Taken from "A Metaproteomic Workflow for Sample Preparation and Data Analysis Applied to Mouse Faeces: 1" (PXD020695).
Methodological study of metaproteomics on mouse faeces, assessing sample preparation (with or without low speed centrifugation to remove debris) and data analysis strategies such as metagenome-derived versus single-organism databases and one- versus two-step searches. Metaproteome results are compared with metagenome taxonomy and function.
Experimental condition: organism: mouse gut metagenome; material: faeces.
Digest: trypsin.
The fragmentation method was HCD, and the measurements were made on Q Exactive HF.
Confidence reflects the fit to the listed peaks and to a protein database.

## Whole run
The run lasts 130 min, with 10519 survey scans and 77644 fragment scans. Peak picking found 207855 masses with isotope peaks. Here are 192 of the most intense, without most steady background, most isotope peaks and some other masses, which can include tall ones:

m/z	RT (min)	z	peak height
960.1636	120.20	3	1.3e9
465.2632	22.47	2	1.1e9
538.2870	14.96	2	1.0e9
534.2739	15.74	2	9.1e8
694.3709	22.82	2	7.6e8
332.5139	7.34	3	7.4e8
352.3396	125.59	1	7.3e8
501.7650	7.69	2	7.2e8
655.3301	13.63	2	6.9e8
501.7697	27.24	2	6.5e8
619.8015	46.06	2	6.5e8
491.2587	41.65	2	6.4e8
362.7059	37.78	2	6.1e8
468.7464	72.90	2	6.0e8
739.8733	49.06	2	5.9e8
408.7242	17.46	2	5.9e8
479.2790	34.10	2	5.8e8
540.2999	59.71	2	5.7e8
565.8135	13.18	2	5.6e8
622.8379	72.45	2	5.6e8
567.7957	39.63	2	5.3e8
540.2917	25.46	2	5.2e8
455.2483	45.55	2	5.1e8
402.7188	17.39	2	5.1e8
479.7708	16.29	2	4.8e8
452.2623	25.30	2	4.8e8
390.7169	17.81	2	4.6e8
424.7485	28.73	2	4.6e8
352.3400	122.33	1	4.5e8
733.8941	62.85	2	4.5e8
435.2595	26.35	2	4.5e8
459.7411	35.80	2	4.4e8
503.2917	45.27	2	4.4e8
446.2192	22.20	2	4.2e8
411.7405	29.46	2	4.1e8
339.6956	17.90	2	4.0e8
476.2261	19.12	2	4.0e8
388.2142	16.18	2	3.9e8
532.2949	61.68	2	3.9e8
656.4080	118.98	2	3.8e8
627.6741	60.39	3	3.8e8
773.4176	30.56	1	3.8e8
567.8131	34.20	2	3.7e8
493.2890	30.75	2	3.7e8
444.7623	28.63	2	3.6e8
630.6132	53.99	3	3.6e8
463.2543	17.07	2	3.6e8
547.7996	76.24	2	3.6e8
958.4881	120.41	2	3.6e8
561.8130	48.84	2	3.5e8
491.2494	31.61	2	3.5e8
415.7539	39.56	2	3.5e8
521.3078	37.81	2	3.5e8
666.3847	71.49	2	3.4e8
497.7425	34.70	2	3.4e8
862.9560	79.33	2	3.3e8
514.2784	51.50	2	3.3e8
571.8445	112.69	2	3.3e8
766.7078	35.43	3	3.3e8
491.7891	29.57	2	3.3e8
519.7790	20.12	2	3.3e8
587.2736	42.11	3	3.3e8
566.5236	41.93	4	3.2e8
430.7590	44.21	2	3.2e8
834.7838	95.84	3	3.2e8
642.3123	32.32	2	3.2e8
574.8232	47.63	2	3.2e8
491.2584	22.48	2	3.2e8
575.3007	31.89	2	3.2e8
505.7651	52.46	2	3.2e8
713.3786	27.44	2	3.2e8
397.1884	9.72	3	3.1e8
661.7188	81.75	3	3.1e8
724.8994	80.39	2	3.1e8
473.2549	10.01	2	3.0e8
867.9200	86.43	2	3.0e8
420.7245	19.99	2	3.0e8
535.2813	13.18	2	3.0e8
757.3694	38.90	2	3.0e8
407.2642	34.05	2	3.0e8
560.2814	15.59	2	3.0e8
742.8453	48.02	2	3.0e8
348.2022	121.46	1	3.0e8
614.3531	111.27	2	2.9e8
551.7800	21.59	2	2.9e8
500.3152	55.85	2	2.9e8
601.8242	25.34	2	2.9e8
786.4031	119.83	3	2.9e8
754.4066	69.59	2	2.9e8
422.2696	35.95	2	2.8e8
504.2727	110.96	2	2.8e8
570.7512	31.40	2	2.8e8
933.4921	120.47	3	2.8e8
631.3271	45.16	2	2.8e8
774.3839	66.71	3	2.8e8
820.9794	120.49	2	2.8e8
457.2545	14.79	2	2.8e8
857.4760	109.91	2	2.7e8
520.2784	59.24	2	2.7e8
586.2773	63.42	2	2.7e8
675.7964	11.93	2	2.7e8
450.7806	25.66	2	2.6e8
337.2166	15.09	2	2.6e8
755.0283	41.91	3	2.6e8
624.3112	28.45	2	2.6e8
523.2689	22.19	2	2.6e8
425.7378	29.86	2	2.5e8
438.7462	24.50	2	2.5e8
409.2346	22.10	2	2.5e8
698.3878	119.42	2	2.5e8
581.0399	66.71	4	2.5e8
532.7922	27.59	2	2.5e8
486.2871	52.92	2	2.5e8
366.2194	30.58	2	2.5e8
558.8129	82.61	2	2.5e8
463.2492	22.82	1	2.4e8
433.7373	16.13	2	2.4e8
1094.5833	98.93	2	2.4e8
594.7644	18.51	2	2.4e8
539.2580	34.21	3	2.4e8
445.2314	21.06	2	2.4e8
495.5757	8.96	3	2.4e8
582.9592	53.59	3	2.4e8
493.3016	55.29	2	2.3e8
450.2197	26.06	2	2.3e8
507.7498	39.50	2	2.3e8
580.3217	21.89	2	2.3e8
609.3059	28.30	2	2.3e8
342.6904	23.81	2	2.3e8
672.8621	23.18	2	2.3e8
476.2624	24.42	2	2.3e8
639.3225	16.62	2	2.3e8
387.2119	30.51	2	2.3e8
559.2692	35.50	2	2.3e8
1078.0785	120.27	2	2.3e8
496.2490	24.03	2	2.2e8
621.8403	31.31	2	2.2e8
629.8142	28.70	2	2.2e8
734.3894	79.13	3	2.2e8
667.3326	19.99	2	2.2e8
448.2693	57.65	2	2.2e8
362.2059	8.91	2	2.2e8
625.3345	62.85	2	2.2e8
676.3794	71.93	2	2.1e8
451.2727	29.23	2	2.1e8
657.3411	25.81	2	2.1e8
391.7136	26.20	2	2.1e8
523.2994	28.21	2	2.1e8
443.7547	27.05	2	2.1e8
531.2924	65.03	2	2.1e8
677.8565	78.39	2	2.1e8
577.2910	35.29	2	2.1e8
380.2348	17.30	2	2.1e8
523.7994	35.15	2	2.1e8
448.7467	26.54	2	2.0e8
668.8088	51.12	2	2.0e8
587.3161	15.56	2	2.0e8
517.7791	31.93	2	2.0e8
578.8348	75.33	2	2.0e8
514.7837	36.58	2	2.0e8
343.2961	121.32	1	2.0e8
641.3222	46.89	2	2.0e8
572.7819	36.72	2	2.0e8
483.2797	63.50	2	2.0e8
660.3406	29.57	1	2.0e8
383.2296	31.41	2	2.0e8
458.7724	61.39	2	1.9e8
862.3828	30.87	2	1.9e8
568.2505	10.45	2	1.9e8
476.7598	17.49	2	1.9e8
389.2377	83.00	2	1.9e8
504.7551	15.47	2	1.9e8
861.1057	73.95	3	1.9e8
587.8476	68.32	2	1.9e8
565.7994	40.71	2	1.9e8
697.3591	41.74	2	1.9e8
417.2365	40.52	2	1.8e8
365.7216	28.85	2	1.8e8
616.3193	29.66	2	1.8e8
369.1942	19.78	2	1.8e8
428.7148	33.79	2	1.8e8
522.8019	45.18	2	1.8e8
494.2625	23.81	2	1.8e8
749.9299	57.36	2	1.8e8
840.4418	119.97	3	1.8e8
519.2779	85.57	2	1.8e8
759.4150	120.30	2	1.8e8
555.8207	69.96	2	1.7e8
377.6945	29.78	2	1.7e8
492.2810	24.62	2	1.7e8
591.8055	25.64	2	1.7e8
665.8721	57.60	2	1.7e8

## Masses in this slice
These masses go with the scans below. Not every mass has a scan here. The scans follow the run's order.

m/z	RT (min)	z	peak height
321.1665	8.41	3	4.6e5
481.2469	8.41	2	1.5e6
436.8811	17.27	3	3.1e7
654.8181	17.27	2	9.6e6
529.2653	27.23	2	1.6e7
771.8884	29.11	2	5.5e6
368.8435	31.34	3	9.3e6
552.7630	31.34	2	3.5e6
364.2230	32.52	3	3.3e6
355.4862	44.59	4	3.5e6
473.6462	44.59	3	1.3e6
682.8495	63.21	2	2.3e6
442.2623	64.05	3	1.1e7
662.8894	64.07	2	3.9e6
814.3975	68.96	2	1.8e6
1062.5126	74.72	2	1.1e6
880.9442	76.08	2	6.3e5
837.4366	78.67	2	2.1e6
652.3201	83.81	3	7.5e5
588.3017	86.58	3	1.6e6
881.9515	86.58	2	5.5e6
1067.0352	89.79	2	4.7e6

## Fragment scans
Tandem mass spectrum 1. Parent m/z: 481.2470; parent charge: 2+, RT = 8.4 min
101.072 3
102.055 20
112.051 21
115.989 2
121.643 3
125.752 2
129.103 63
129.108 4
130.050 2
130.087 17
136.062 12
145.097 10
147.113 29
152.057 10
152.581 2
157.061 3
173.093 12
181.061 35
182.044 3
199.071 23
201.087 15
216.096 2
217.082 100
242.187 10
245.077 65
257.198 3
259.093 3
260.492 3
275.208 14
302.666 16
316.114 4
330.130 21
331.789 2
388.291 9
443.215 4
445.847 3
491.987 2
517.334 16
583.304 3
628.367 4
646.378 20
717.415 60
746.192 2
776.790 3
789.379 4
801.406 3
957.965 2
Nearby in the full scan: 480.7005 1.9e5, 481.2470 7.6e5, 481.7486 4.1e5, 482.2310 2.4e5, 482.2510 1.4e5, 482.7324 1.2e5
Best hit: DEAEELKK - secure, 99%
Ion assignments:
| m/z | ion |
|---|---|
| 102.055 | imm(E) |
| 129.103 | y1-H2O |
| 130.087 | y1-NH3 |
| 147.113 | y1 |
| 173.093 | int. EA-CO |
| 201.087 | int. EA |
| 217.082 | a2 |
| 242.187 | int. LK |
| 245.077 | b2 |
| 257.198 | y2-H2O |
| 259.093 | int. EE |
| 275.208 | y2 |
| 316.114 | b3 |
| 330.130 | int. EAE |
| 388.291 | y3 |
| 443.215 | int. AEEL |
| 517.334 | y4 |
| 628.367 | y5-H2O |
| 646.378 | y5 |
| 717.415 | y6 |

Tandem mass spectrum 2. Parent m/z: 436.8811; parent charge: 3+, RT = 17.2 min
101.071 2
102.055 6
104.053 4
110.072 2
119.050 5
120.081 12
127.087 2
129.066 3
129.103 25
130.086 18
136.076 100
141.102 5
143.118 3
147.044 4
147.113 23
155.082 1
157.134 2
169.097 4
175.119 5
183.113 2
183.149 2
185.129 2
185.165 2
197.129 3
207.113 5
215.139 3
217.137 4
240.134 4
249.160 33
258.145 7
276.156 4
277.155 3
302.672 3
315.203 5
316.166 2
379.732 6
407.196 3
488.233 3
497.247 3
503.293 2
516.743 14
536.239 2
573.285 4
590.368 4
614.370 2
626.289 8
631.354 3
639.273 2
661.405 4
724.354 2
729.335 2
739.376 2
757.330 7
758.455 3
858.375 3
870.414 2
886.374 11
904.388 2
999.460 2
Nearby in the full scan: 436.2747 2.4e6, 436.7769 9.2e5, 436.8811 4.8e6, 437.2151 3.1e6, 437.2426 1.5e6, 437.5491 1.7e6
Best hit: YLGPARDEMEK - secure, 99%
Ion assignments:
| m/z | ion |
|---|---|
| 102.055 | imm(E) |
| 104.053 | imm(M) |
| 127.087 | int. GP-CO |
| 129.103 | y1-H2O |
| 130.086 | y1-NH3 |
| 136.076 | imm(Y) |
| 141.102 | int. PA-CO |
| 147.113 | y1 |
| 155.082 | int. GP |
| 169.097 | int. PA |
| 249.160 | a2 |
| 258.145 | y2-H2O |
| 276.156 | y2 |
| 277.155 | b2 |
| 316.166 | b3-H2O |
| 407.196 | y3 |
| 488.233 | y8++ |
| 516.743 | y9++ |
| 536.239 | y4 |
| 573.285 | y10++ |

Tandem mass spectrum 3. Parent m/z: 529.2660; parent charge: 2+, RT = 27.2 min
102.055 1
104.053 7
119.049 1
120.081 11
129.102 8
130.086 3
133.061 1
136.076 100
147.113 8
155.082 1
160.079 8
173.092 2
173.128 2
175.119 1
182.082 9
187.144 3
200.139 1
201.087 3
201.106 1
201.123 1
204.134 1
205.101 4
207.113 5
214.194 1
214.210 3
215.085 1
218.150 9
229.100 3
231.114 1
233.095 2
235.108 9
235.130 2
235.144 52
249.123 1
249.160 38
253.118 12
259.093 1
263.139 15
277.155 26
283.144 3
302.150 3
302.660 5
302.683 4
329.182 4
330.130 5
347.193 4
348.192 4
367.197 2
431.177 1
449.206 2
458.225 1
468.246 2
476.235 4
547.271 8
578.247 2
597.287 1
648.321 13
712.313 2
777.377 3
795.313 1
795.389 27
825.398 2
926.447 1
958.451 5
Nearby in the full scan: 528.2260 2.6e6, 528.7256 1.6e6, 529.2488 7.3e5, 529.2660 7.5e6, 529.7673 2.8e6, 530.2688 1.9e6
Best hit: VYFTAEEAK - secure, 99%
Ion assignments:
| m/z | ion |
|---|---|
| 102.055 | imm(E) |
| 120.081 | imm(F) |
| 129.102 | y1-H2O |
| 130.086 | y1-NH3 |
| 136.076 | imm(Y) |
| 147.113 | y1 |
| 155.082 | int. TA-H2O |
| 173.092 | int. TA |
| 200.139 | y2-H2O |
| 201.087 | int. AE |
| 201.123 | y2-NH3 |
| 218.150 | y2 |
| 231.114 | int. FT-H2O |
| 235.144 | a2 |
| 249.123 | int. FT |
| 259.093 | int. EE |
| 263.139 | b2 |
| 329.182 | y3-H2O |
| 330.130 | int. AEE |
| 347.193 | y3 |
| 431.177 | int. TAEE |
| 449.206 | int. FTAE |
| 458.225 | y4-H2O |
| 476.235 | y4 |
| 547.271 | y5 |
| 648.321 | y6 |
| 777.377 | y7-H2O |
| 795.389 | y7 |
| 958.451 | y8 |

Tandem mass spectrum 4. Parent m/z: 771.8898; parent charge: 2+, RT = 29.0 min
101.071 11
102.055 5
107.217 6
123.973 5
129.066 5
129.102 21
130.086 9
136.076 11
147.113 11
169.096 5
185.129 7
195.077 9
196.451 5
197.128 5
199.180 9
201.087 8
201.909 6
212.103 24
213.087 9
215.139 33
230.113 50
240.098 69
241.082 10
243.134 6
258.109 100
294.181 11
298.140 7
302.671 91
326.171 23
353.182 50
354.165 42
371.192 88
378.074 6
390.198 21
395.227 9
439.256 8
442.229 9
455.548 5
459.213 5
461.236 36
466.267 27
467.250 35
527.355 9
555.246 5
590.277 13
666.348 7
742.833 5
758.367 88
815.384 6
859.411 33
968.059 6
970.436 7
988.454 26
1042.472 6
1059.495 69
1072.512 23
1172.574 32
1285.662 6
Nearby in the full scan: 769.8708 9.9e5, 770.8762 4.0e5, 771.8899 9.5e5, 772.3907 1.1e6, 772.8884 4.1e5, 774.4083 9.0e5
Best hit: QEIIAETPAEANEK - secure, 99%
Ion assignments:
| m/z | ion |
|---|---|
| 101.071 | a1 |
| 102.055 | imm(E) |
| 129.102 | y1-H2O |
| 130.086 | y1-NH3 |
| 147.113 | y1 |
| 169.096 | int. PA |
| 185.129 | int. IA |
| 201.087 | int. AE |
| 215.139 | int. EI-CO |
| 230.113 | a2 |
| 240.098 | b2-H2O |
| 241.082 | b2-NH3 |
| 243.134 | int. EI |
| 258.109 | b2 |
| 298.140 | int. PAE |
| 353.182 | b3-H2O |
| 354.165 | b3-NH3 |
| 371.192 | b3 |
| 390.198 | y3 |
| 461.236 | y4 |
| 466.267 | b4-H2O |
| 467.250 | b4-NH3 |
| 590.277 | y5 |
| 666.348 | b6-H2O |
| 758.367 | y7 |
| 859.411 | y8 |
| 988.454 | y9 |
| 1042.472 | y10-NH3 |
| 1059.495 | y10 |
| 1172.574 | y11 |
| 1285.662 | y12 |

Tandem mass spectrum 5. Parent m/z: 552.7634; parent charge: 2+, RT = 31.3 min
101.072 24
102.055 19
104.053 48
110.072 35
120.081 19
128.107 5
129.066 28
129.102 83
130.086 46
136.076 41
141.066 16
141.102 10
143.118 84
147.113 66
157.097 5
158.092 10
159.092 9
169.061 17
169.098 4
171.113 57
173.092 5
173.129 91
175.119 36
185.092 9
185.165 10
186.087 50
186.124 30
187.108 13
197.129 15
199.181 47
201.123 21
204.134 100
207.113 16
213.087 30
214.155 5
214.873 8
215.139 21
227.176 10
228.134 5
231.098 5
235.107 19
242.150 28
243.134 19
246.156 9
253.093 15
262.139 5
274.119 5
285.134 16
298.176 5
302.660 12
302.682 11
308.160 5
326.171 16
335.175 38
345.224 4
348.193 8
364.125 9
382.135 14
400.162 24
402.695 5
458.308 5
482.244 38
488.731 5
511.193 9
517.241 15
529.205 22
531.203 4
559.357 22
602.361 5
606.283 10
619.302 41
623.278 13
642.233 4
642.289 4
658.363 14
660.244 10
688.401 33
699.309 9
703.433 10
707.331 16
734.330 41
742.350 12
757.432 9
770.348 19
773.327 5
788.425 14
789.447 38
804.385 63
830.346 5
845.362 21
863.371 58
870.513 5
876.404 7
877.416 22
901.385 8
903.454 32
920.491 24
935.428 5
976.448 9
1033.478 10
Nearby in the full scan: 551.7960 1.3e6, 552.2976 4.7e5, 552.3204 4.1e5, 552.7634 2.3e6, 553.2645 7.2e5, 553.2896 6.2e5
Best hit: AGLEDHFMGK - secure, 99%
Ion assignments:
| m/z | ion |
|---|---|
| 101.072 | a2 |
| 102.055 | imm(E) |
| 104.053 | imm(M) |
| 110.072 | imm(H) |
| 120.081 | imm(F) |
| 129.066 | b2 |
| 129.102 | y1-H2O |
| 130.086 | y1-NH3 |
| 147.113 | y1 |
| 186.124 | y2-H2O |
| 187.108 | y2-NH3 |
| 204.134 | y2 |
| 214.155 | a3 |
| 242.150 | b3 |
| 335.175 | y3 |
| 364.125 | int. EDH-H2O |
| 382.135 | int. EDH |
| 400.162 | int. DHF |
| 482.244 | y4 |
| 488.731 | y8++ |
| 517.241 | y9++ |
| 529.205 | int. EDHF |
| 531.203 | int. DHFM |
| 619.302 | y5 |
| 623.278 | b6 |
| 734.330 | y6 |
| 742.350 | a7 |
| 770.348 | b7 |
| 845.362 | y7-H2O |
| 863.371 | y7 |
| 901.385 | b8 |
| 976.448 | y8 |
| 1033.478 | y9 |

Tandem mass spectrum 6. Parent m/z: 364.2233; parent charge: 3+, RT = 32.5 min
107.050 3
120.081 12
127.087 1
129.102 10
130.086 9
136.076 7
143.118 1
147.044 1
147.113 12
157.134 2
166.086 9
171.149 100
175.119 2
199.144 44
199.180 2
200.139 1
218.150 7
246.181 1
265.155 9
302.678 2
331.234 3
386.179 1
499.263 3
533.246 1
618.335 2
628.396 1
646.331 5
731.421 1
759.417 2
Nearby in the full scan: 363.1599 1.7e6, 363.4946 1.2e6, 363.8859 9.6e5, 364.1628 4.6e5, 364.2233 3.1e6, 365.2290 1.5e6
Best hit: LNRDFIIAK picked at isotope +1 - secure, 99%
Ion assignments:
| m/z | ion |
|---|---|
| 120.081 | imm(F) |
| 129.102 | y1-H2O |
| 130.086 | y1-NH3 |
| 147.113 | y1 |
| 200.139 | a2 |
| 218.150 | y2 |
| 331.234 | y3 |
| 386.179 | int. NRD |
| 499.263 | b4 |
| 533.246 | int. NRDF |
| 618.335 | a5 |
| 646.331 | b5 |
| 731.421 | a6 |
| 759.417 | b6 |

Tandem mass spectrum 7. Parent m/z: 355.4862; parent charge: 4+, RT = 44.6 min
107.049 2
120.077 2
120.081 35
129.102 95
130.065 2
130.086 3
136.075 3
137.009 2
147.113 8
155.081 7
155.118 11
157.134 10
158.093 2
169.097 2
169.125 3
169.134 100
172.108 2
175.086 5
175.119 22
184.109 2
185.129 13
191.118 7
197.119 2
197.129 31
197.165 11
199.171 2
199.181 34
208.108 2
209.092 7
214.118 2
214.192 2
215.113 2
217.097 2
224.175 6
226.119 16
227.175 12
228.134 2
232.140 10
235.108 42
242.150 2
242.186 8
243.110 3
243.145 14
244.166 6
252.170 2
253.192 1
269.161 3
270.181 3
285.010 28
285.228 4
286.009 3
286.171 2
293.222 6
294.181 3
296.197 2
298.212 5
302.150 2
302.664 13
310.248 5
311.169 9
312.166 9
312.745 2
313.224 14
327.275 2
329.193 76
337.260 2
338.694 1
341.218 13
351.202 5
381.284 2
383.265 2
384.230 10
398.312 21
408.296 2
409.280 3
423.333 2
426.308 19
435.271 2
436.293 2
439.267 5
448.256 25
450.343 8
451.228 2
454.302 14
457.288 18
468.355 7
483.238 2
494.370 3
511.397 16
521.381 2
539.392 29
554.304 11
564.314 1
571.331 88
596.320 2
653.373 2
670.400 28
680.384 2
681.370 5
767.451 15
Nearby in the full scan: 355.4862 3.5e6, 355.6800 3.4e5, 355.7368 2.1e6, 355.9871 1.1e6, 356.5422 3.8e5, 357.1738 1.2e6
Best hit: IIKLAIPVNKPGR - secure, 99%
Ion assignments:
| m/z | ion |
|---|---|
| 155.081 | int. PG |
| 157.134 | int. LA-CO |
| 158.093 | y1-NH3 |
| 169.134 | b3-H2O++ |
| 175.119 | y1 |
| 185.129 | int. LA |
| 191.118 | y5+++ |
| 197.129 | int. PV |
| 199.181 | a2 |
| 214.118 | int. VN |
| 214.192 | int. IK-CO |
| 215.113 | y2-NH3 |
| 227.175 | b2 |
| 232.140 | y2 |
| 242.186 | int. IK |
| 243.145 | int. NK |
| 286.171 | y5++ |
| 294.181 | y8+++ |
| 298.212 | int. LAI |
| 311.169 | int. PVN |
| 312.166 | y3-NH3 |
| 313.224 | int. KLA |
| 327.275 | a3 |
| 329.193 | y3 |
| 337.260 | b3-H2O |
| 384.230 | y7++ |
| 426.308 | int. IKLA |
| 439.267 | int. PVNK |
| 450.343 | b4-H2O |
| 457.288 | y4 |
| 468.355 | b4 |
| 511.397 | a5 |
| 521.381 | b5-H2O |
| 539.392 | b5 |
| 554.304 | y5-NH3 |
| 571.331 | y5 |
| 653.373 | y6-NH3 |
| 670.400 | y6 |
| 767.451 | y7 |

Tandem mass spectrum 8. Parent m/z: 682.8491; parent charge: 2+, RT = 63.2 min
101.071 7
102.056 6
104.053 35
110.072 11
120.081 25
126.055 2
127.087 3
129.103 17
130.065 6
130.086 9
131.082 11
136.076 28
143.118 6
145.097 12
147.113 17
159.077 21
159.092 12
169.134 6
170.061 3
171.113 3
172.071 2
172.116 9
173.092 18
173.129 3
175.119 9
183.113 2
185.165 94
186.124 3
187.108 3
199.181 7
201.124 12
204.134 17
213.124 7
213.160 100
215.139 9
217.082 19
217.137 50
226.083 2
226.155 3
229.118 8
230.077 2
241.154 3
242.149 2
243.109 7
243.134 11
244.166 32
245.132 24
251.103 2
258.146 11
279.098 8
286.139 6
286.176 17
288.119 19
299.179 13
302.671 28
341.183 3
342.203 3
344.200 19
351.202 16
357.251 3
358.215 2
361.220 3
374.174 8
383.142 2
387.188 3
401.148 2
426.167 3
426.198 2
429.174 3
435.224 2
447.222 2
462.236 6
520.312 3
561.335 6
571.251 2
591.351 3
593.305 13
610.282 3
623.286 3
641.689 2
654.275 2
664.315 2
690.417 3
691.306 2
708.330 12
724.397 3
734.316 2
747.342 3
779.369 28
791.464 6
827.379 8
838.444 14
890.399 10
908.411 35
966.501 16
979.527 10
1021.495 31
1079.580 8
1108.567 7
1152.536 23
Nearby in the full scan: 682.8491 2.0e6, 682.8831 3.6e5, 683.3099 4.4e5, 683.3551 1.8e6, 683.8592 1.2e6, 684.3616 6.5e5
Best hit: VLMLEADNQFGK - secure, 99%
Ion assignments:
| m/z | ion |
|---|---|
| 101.071 | imm(Q) |
| 102.056 | imm(E) |
| 104.053 | imm(M) |
| 120.081 | imm(F) |
| 129.103 | y1-H2O |
| 130.086 | y1-NH3 |
| 147.113 | y1 |
| 185.165 | a2 |
| 186.124 | y2-H2O |
| 187.108 | y2-NH3 |
| 204.134 | y2 |
| 213.160 | b2 |
| 215.139 | int. LE-CO |
| 217.137 | int. LM-CO |
| 230.077 | int. DN |
| 243.109 | int. NQ |
| 243.134 | int. LE |
| 245.132 | int. LM |
| 344.200 | b3 |
| 351.202 | y3 |
| 358.215 | int. LML |
| 374.174 | int. MLE |
| 429.174 | int. ADNQ |
| 462.236 | y4-NH3 |
| 593.305 | y5 |
| 691.306 | y6-NH3 |
| 708.330 | y6 |
| 779.369 | y7 |
| 890.399 | y8-H2O |
| 908.411 | y8 |
| 1021.495 | y9 |
| 1152.536 | y10 |

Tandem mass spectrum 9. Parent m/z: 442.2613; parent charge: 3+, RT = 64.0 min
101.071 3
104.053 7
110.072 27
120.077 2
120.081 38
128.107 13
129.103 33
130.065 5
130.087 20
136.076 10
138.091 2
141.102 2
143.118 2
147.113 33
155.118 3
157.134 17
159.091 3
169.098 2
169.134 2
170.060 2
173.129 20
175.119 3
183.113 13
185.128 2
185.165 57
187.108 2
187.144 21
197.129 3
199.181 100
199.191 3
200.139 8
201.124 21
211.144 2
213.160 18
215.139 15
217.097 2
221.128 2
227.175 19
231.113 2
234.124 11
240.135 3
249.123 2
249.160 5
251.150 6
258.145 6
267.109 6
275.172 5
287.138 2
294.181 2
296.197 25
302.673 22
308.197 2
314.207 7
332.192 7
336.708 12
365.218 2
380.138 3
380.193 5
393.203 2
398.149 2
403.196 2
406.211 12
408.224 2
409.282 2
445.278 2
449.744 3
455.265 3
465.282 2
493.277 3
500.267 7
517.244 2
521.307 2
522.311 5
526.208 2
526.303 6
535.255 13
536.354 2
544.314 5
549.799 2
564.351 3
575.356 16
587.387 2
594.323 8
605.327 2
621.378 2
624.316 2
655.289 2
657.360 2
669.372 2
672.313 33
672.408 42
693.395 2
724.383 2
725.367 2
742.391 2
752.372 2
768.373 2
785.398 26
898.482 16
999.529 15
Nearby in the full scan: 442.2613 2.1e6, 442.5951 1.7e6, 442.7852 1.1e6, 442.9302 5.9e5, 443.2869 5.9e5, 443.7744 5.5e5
Best hit: IIVTLLHEMQK - uncertain, 50%; or ILVTLLHEMQK - uncertain, 50%
Ion assignments, taking the likeliest candidate:
| m/z | ion |
|---|---|
| 101.071 | imm(Q) |
| 104.053 | imm(M) |
| 110.072 | imm(H) |
| 129.103 | y1-H2O |
| 130.087 | y1-NH3 |
| 138.091 | y2++ |
| 147.113 | y1 |
| 199.181 | a2 |
| 227.175 | b2 |
| 258.145 | y2-NH3 |
| 275.172 | y2 |
| 296.197 | int. IVT-H2O |
| 314.207 | int. IVT |
| 380.138 | int. HEM-H2O |
| 380.193 | int. LHE |
| 393.203 | y6++ |
| 398.149 | int. HEM |
| 406.211 | y3 |
| 409.282 | b4-H2O |
| 449.744 | y7++ |
| 465.282 | int. TLLH |
| 493.277 | int. LLHE |
| 500.267 | y8++ |
| 517.244 | y4-H2O |
| 526.208 | int. HEMQ |
| 535.255 | y4 |
| 549.799 | y9++ |
| 655.289 | y5-NH3 |
| 672.313 | y5 |
| 768.373 | y6-NH3 |
| 785.398 | y6 |
| 898.482 | y7 |
| 999.529 | y8 |

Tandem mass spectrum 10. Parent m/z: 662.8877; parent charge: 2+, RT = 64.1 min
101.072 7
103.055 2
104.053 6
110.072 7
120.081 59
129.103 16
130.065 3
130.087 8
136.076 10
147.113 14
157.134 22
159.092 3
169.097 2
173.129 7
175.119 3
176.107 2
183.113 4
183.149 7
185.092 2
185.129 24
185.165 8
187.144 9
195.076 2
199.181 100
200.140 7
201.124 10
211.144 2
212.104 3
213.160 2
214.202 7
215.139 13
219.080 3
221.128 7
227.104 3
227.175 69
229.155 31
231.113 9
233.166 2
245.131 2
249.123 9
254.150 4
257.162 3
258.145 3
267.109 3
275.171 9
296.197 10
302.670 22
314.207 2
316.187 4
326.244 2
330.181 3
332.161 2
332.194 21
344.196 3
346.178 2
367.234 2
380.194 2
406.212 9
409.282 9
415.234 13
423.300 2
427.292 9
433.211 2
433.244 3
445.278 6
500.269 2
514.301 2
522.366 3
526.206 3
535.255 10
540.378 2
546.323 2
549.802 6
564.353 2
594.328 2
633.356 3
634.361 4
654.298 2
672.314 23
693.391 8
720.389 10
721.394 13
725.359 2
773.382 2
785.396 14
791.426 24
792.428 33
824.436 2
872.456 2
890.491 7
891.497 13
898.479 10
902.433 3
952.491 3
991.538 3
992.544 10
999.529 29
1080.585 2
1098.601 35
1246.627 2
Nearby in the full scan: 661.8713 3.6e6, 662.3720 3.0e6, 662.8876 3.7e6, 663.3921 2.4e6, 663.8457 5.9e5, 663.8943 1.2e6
Best hit: IIVTLLHEMQK - uncertain, 50%; or ILVTLLHEMQK - uncertain, 50%
Ion assignments, taking the likeliest candidate:
| m/z | ion |
|---|---|
| 101.072 | imm(Q) |
| 104.053 | imm(M) |
| 110.072 | imm(H) |
| 129.103 | y1-H2O |
| 130.087 | y1-NH3 |
| 147.113 | y1 |
| 173.129 | int. VT-CO |
| 183.113 | int. VT-H2O |
| 185.165 | int. IV-CO |
| 187.144 | int. TL-CO |
| 199.181 | a2 |
| 201.124 | int. VT |
| 213.160 | int. IV |
| 215.139 | int. TL |
| 227.175 | b2 |
| 257.162 | y2-H2O |
| 258.145 | y2-NH3 |
| 267.109 | int. HE |
| 275.171 | y2 |
| 296.197 | int. IVT-H2O |
| 314.207 | int. IVT |
| 326.244 | b3 |
| 380.194 | int. LHE |
| 406.212 | y3 |
| 409.282 | b4-H2O |
| 427.292 | b4 |
| 500.269 | y8++ |
| 522.366 | b5-H2O |
| 526.206 | int. HEMQ |
| 535.255 | y4 |
| 540.378 | b5 |
| 549.802 | y9++ |
| 654.298 | y5-H2O |
| 672.314 | y5 |
| 785.396 | y6 |
| 898.479 | y7 |
| 999.529 | y8 |
| 1080.585 | y9-H2O |
| 1098.601 | y9 |

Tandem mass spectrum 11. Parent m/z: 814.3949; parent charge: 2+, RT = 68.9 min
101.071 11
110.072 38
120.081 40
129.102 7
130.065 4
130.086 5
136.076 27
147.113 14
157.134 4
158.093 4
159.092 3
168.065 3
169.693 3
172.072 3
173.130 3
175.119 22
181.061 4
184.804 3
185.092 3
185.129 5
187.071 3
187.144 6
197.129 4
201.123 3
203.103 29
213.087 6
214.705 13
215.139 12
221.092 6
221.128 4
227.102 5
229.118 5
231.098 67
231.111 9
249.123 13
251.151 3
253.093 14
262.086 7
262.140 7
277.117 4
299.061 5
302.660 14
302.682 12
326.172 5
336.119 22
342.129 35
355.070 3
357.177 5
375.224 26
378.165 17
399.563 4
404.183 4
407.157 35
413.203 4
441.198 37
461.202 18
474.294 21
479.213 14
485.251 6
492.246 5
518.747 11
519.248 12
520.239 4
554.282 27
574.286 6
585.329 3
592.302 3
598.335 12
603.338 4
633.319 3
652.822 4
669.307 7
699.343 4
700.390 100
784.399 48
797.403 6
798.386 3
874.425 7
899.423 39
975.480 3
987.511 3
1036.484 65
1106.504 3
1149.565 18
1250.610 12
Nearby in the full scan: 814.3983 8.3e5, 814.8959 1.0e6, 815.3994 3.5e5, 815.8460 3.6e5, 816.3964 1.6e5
Best hit: TEFTLHDGEIFYR - secure, 99%
Ion assignments:
| m/z | ion |
|---|---|
| 110.072 | imm(H) |
| 120.081 | imm(F) |
| 136.076 | imm(Y) |
| 158.093 | y1-NH3 |
| 175.119 | y1 |
| 187.071 | int. GE |
| 187.144 | int. TL-CO |
| 197.129 | int. TL-H2O |
| 203.103 | a2 |
| 213.087 | b2-H2O |
| 215.139 | int. TL |
| 221.128 | int. FT-CO |
| 231.098 | b2 |
| 231.111 | int. FT-H2O |
| 249.123 | int. FT |
| 251.151 | int. LH |
| 253.093 | int. HD |
| 277.117 | int. EF |
| 378.165 | b3 |
| 461.202 | b4-H2O |
| 479.213 | b4 |
| 485.251 | y3 |
| 518.747 | y8++ |
| 519.248 | y8++ isotope |
| 574.286 | b5-H2O |
| 592.302 | b5 |
| 598.335 | y4 |
| 699.343 | y11++ |
| 784.399 | y6 |
| 899.423 | y7 |
| 1036.484 | y8 |
| 1149.565 | y9 |
| 1250.610 | y10 |

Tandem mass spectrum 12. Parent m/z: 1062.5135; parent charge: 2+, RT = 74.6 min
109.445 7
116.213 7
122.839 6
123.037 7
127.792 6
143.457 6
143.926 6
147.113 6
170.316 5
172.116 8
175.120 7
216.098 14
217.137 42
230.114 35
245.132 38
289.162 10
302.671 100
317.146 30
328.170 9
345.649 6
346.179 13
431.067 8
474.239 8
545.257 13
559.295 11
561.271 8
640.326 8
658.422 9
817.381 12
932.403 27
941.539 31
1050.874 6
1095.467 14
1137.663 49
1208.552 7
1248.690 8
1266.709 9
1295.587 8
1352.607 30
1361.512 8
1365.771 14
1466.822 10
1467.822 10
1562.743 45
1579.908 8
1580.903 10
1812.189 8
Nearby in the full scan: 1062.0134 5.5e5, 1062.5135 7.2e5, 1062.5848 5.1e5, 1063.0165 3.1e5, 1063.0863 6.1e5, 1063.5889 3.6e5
Best hit: MLTQSPIGSLYDEEGNVNR picked at isotope +1 - secure, 99%
Ion assignments:
| m/z | ion |
|---|---|
| 175.120 | y1 |
| 217.137 | a2 |
| 245.132 | b2 |
| 289.162 | y2 |
| 317.146 | int. TQS |
| 328.170 | b3-H2O |
| 346.179 | b3 |
| 474.239 | b4 |
| 559.295 | y5 |
| 561.271 | b5 |
| 817.381 | y7 |
| 932.403 | y8 |
| 1095.467 | y9 |
| 1208.552 | y10 |
| 1295.587 | y11 |
| 1352.607 | y12 |
| 1562.743 | y14 |

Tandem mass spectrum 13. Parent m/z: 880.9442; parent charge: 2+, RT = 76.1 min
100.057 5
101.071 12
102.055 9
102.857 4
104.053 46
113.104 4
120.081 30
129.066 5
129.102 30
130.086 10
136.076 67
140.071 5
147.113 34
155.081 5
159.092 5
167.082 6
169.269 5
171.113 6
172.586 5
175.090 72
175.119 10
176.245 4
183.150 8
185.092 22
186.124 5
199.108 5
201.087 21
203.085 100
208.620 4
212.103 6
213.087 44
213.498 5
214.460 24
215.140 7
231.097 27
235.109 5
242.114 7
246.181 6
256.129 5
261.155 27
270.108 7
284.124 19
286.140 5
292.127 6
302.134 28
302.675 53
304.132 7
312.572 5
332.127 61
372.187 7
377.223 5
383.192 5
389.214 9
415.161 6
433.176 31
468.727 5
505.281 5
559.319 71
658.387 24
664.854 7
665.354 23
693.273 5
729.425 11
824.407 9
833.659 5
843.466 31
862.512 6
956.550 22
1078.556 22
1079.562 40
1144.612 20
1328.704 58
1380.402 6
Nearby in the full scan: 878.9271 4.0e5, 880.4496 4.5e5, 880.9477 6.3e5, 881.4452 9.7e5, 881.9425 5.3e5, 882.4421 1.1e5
Best hit: MAETPSGMLNAVGLQNK - secure, 99%
Ion assignments:
| m/z | ion |
|---|---|
| 101.071 | imm(Q) |
| 102.055 | imm(E) |
| 104.053 | imm(M) |
| 129.102 | y1-H2O |
| 130.086 | y1-NH3 |
| 147.113 | y1 |
| 167.082 | int. PS-H2O |
| 171.113 | int. AV |
| 175.090 | a2 |
| 185.092 | int. PS |
| 199.108 | int. TP |
| 201.087 | int. AE |
| 203.085 | b2 |
| 213.087 | int. ET-H2O |
| 231.097 | int. ET |
| 242.114 | int. PSG |
| 261.155 | y2 |
| 284.124 | int. AET-H2O |
| 286.140 | int. TPS |
| 302.134 | int. AET |
| 304.132 | a3 |
| 332.127 | b3 |
| 372.187 | y3-NH3 |
| 389.214 | y3 |
| 415.161 | b4-H2O |
| 433.176 | b4 |
| 559.319 | y5 |
| 658.387 | y6 |
| 664.854 | y13++ |
| 729.425 | y7 |
| 843.466 | y8 |
| 956.550 | y9 |
| 1144.612 | y11 |
| 1328.704 | y13 |

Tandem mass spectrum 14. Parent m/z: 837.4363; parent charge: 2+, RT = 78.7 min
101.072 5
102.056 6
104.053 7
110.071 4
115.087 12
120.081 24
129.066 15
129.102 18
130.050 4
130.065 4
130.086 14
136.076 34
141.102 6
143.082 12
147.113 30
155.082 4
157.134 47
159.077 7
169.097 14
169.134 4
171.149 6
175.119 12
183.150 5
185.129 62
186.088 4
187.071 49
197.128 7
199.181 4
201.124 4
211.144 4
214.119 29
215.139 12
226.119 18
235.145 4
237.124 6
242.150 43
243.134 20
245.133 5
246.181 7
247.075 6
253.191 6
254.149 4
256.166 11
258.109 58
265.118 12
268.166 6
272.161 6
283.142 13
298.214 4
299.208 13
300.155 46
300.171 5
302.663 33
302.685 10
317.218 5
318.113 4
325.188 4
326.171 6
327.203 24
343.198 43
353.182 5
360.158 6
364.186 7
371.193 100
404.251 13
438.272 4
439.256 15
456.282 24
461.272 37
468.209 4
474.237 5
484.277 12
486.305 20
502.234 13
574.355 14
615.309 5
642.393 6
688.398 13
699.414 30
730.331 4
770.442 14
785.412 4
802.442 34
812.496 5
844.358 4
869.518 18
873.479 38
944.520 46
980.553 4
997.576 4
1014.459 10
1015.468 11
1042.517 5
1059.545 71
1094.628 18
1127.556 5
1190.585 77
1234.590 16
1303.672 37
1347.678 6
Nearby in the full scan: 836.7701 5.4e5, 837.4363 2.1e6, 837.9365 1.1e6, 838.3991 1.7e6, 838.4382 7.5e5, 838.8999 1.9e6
Best hit: LAGELMDAANNLGSAVK - favoured, 75%
Ion assignments:
| m/z | ion |
|---|---|
| 101.072 | int. AG-CO |
| 102.056 | imm(E) |
| 104.053 | imm(M) |
| 115.087 | int. AA-CO |
| 129.066 | int. AG |
| 129.102 | y1-H2O |
| 130.086 | y1-NH3 |
| 143.082 | int. AA |
| 147.113 | y1 |
| 157.134 | a2 |
| 159.077 | int. SA |
| 185.129 | b2 |
| 186.088 | int. AN |
| 187.071 | int. GE |
| 215.139 | int. EL-CO |
| 242.150 | b3 |
| 243.134 | int. EL |
| 245.133 | int. LM |
| 246.181 | y2 |
| 247.075 | int. MD |
| 258.109 | int. AGE |
| 299.208 | y3-H2O |
| 300.155 | int. GEL |
| 317.218 | y3 |
| 318.113 | int. MDA |
| 343.198 | a4 |
| 353.182 | b4-H2O |
| 360.158 | int. LMD |
| 371.193 | b4 |
| 404.251 | y4 |
| 456.282 | a5 |
| 461.272 | y5 |
| 484.277 | b5 |
| 574.355 | y6 |
| 688.398 | y7 |
| 785.412 | y8-NH3 |
| 802.442 | y8 |
| 873.479 | y9 |
| 944.520 | y10 |
| 1042.517 | y11-NH3 |
| 1059.545 | y11 |
| 1190.585 | y12 |
| 1303.672 | y13 |

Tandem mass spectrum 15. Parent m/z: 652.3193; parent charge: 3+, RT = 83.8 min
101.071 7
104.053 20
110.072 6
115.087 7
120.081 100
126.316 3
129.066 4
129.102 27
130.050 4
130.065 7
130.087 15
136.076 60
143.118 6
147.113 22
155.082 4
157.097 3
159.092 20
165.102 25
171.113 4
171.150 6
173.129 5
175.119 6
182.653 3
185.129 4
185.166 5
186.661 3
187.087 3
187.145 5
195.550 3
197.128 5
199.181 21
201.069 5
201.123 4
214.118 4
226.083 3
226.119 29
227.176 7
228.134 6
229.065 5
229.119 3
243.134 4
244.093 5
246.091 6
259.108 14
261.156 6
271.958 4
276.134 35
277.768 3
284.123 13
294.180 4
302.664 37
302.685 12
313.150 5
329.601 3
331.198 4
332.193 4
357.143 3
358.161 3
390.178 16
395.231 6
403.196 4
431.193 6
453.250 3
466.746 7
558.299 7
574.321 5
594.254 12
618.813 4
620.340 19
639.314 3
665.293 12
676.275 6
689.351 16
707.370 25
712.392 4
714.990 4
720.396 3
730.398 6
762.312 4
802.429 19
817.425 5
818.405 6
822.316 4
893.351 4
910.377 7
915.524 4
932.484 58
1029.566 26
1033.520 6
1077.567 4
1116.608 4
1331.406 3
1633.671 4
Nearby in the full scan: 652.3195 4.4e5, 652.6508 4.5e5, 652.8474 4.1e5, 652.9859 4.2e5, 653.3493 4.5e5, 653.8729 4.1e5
Best hit: MNPGQ[Deamidated]FYALPQSPQTFK - favoured, 80%; or MN[Deamidated]PGQFYALPQSPQTFK - outside chance, 5%
Ion assignments, taking the likeliest candidate:
| m/z | ion |
|---|---|
| 101.071 | imm(Q) |
| 104.053 | imm(M) |
| 120.081 | imm(F) |
| 129.102 | y1-H2O |
| 130.087 | y1-NH3 |
| 136.076 | imm(Y) |
| 147.113 | y1 |
| 155.082 | int. PG |
| 185.129 | int. AL |
| 226.119 | int. PQ |
| 229.065 | b2-NH3 |
| 246.091 | b2 |
| 284.123 | int. PGQ[Deamidated] |
| 294.180 | y2 |
| 313.150 | int. PQS |
| 395.231 | y3 |
| 431.193 | int. PGQ[Deamidated]F |
| 466.746 | y8++ |
| 594.254 | int. PGQ[Deamidated]FY |
| 620.340 | y5 |
| 639.314 | int. PQSPQT |
| 665.293 | int. PGQ[Deamidated]FYA |
| 676.275 | b6 |
| 707.370 | y6 |
| 817.425 | y7-H2O |
| 818.405 | y7-NH3 |
| 822.316 | b7-NH3 |
| 893.351 | b8-NH3 |
| 910.377 | b8 |
| 932.484 | y8 |
| 1116.608 | y10 |

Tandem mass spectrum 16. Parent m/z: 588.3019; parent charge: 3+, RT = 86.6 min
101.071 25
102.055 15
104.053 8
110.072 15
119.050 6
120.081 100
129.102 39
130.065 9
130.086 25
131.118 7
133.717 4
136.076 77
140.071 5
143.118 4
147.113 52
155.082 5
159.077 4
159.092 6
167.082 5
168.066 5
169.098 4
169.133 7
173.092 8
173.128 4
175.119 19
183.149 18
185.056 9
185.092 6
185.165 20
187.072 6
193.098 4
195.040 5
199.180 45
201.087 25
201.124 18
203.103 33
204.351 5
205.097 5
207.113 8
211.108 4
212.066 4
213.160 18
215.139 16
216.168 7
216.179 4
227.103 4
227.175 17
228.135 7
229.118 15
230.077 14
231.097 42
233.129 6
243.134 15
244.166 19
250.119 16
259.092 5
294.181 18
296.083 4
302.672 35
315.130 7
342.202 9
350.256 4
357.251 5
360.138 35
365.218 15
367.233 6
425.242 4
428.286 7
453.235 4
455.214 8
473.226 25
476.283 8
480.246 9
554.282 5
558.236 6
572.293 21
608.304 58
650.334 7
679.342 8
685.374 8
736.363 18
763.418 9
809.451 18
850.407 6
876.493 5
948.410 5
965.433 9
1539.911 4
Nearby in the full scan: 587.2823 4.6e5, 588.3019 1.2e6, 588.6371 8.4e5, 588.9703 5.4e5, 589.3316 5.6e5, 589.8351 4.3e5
Best hit: TEELVLLDNGAGADAFK - secure, 99%
Ion assignments:
| m/z | ion |
|---|---|
| 102.055 | imm(E) |
| 120.081 | imm(F) |
| 129.102 | y1-H2O |
| 130.086 | y1-NH3 |
| 147.113 | y1 |
| 203.103 | a2 |
| 231.097 | b2 |
| 294.181 | y2 |
| 315.130 | int. AGAD |
| 342.202 | int. ELV |
| 360.138 | b3 |
| 365.218 | y3 |
| 455.214 | b4-H2O |
| 473.226 | b4 |
| 480.246 | y4 |
| 554.282 | b5-H2O |
| 572.293 | b5 |
| 608.304 | y6 |
| 679.342 | y7 |
| 685.374 | b6 |
| 736.363 | y8 |
| 850.407 | y9 |
| 948.410 | y10-NH3 |
| 965.433 | y10 |

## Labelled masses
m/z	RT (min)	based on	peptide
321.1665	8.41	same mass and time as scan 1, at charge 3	DEAEELKK
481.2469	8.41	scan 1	DEAEELKK
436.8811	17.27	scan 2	YLGPARDEMEK
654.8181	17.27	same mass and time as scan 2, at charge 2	YLGPARDEMEK
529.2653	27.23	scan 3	VYFTAEEAK
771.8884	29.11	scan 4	QEIIAETPAEANEK
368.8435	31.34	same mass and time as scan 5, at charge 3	AGLEDHFMGK
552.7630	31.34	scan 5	AGLEDHFMGK
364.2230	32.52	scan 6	LNRDFIIAK picked at isotope +1
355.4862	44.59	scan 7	IIKLAIPVNKPGR
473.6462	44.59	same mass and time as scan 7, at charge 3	IIKLAIPVNKPGR
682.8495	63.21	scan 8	VLMLEADNQFGK
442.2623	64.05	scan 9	IIVTLLHEMQK (I or L uncertain)
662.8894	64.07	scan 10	IIVTLLHEMQK (I or L uncertain)
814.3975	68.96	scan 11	TEFTLHDGEIFYR
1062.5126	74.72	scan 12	MLTQSPIGSLYDEEGNVNR picked at isotope +1
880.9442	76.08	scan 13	MAETPSGMLNAVGLQNK
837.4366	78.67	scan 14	LAGELMDAANNLGSAVK (uncertain)
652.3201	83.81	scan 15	MNPGQ[Deamidated]FYALPQSPQTFK (uncertain)
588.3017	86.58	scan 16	TEELVLLDNGAGADAFK
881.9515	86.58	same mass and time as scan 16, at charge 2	TEELVLLDNGAGADAFK
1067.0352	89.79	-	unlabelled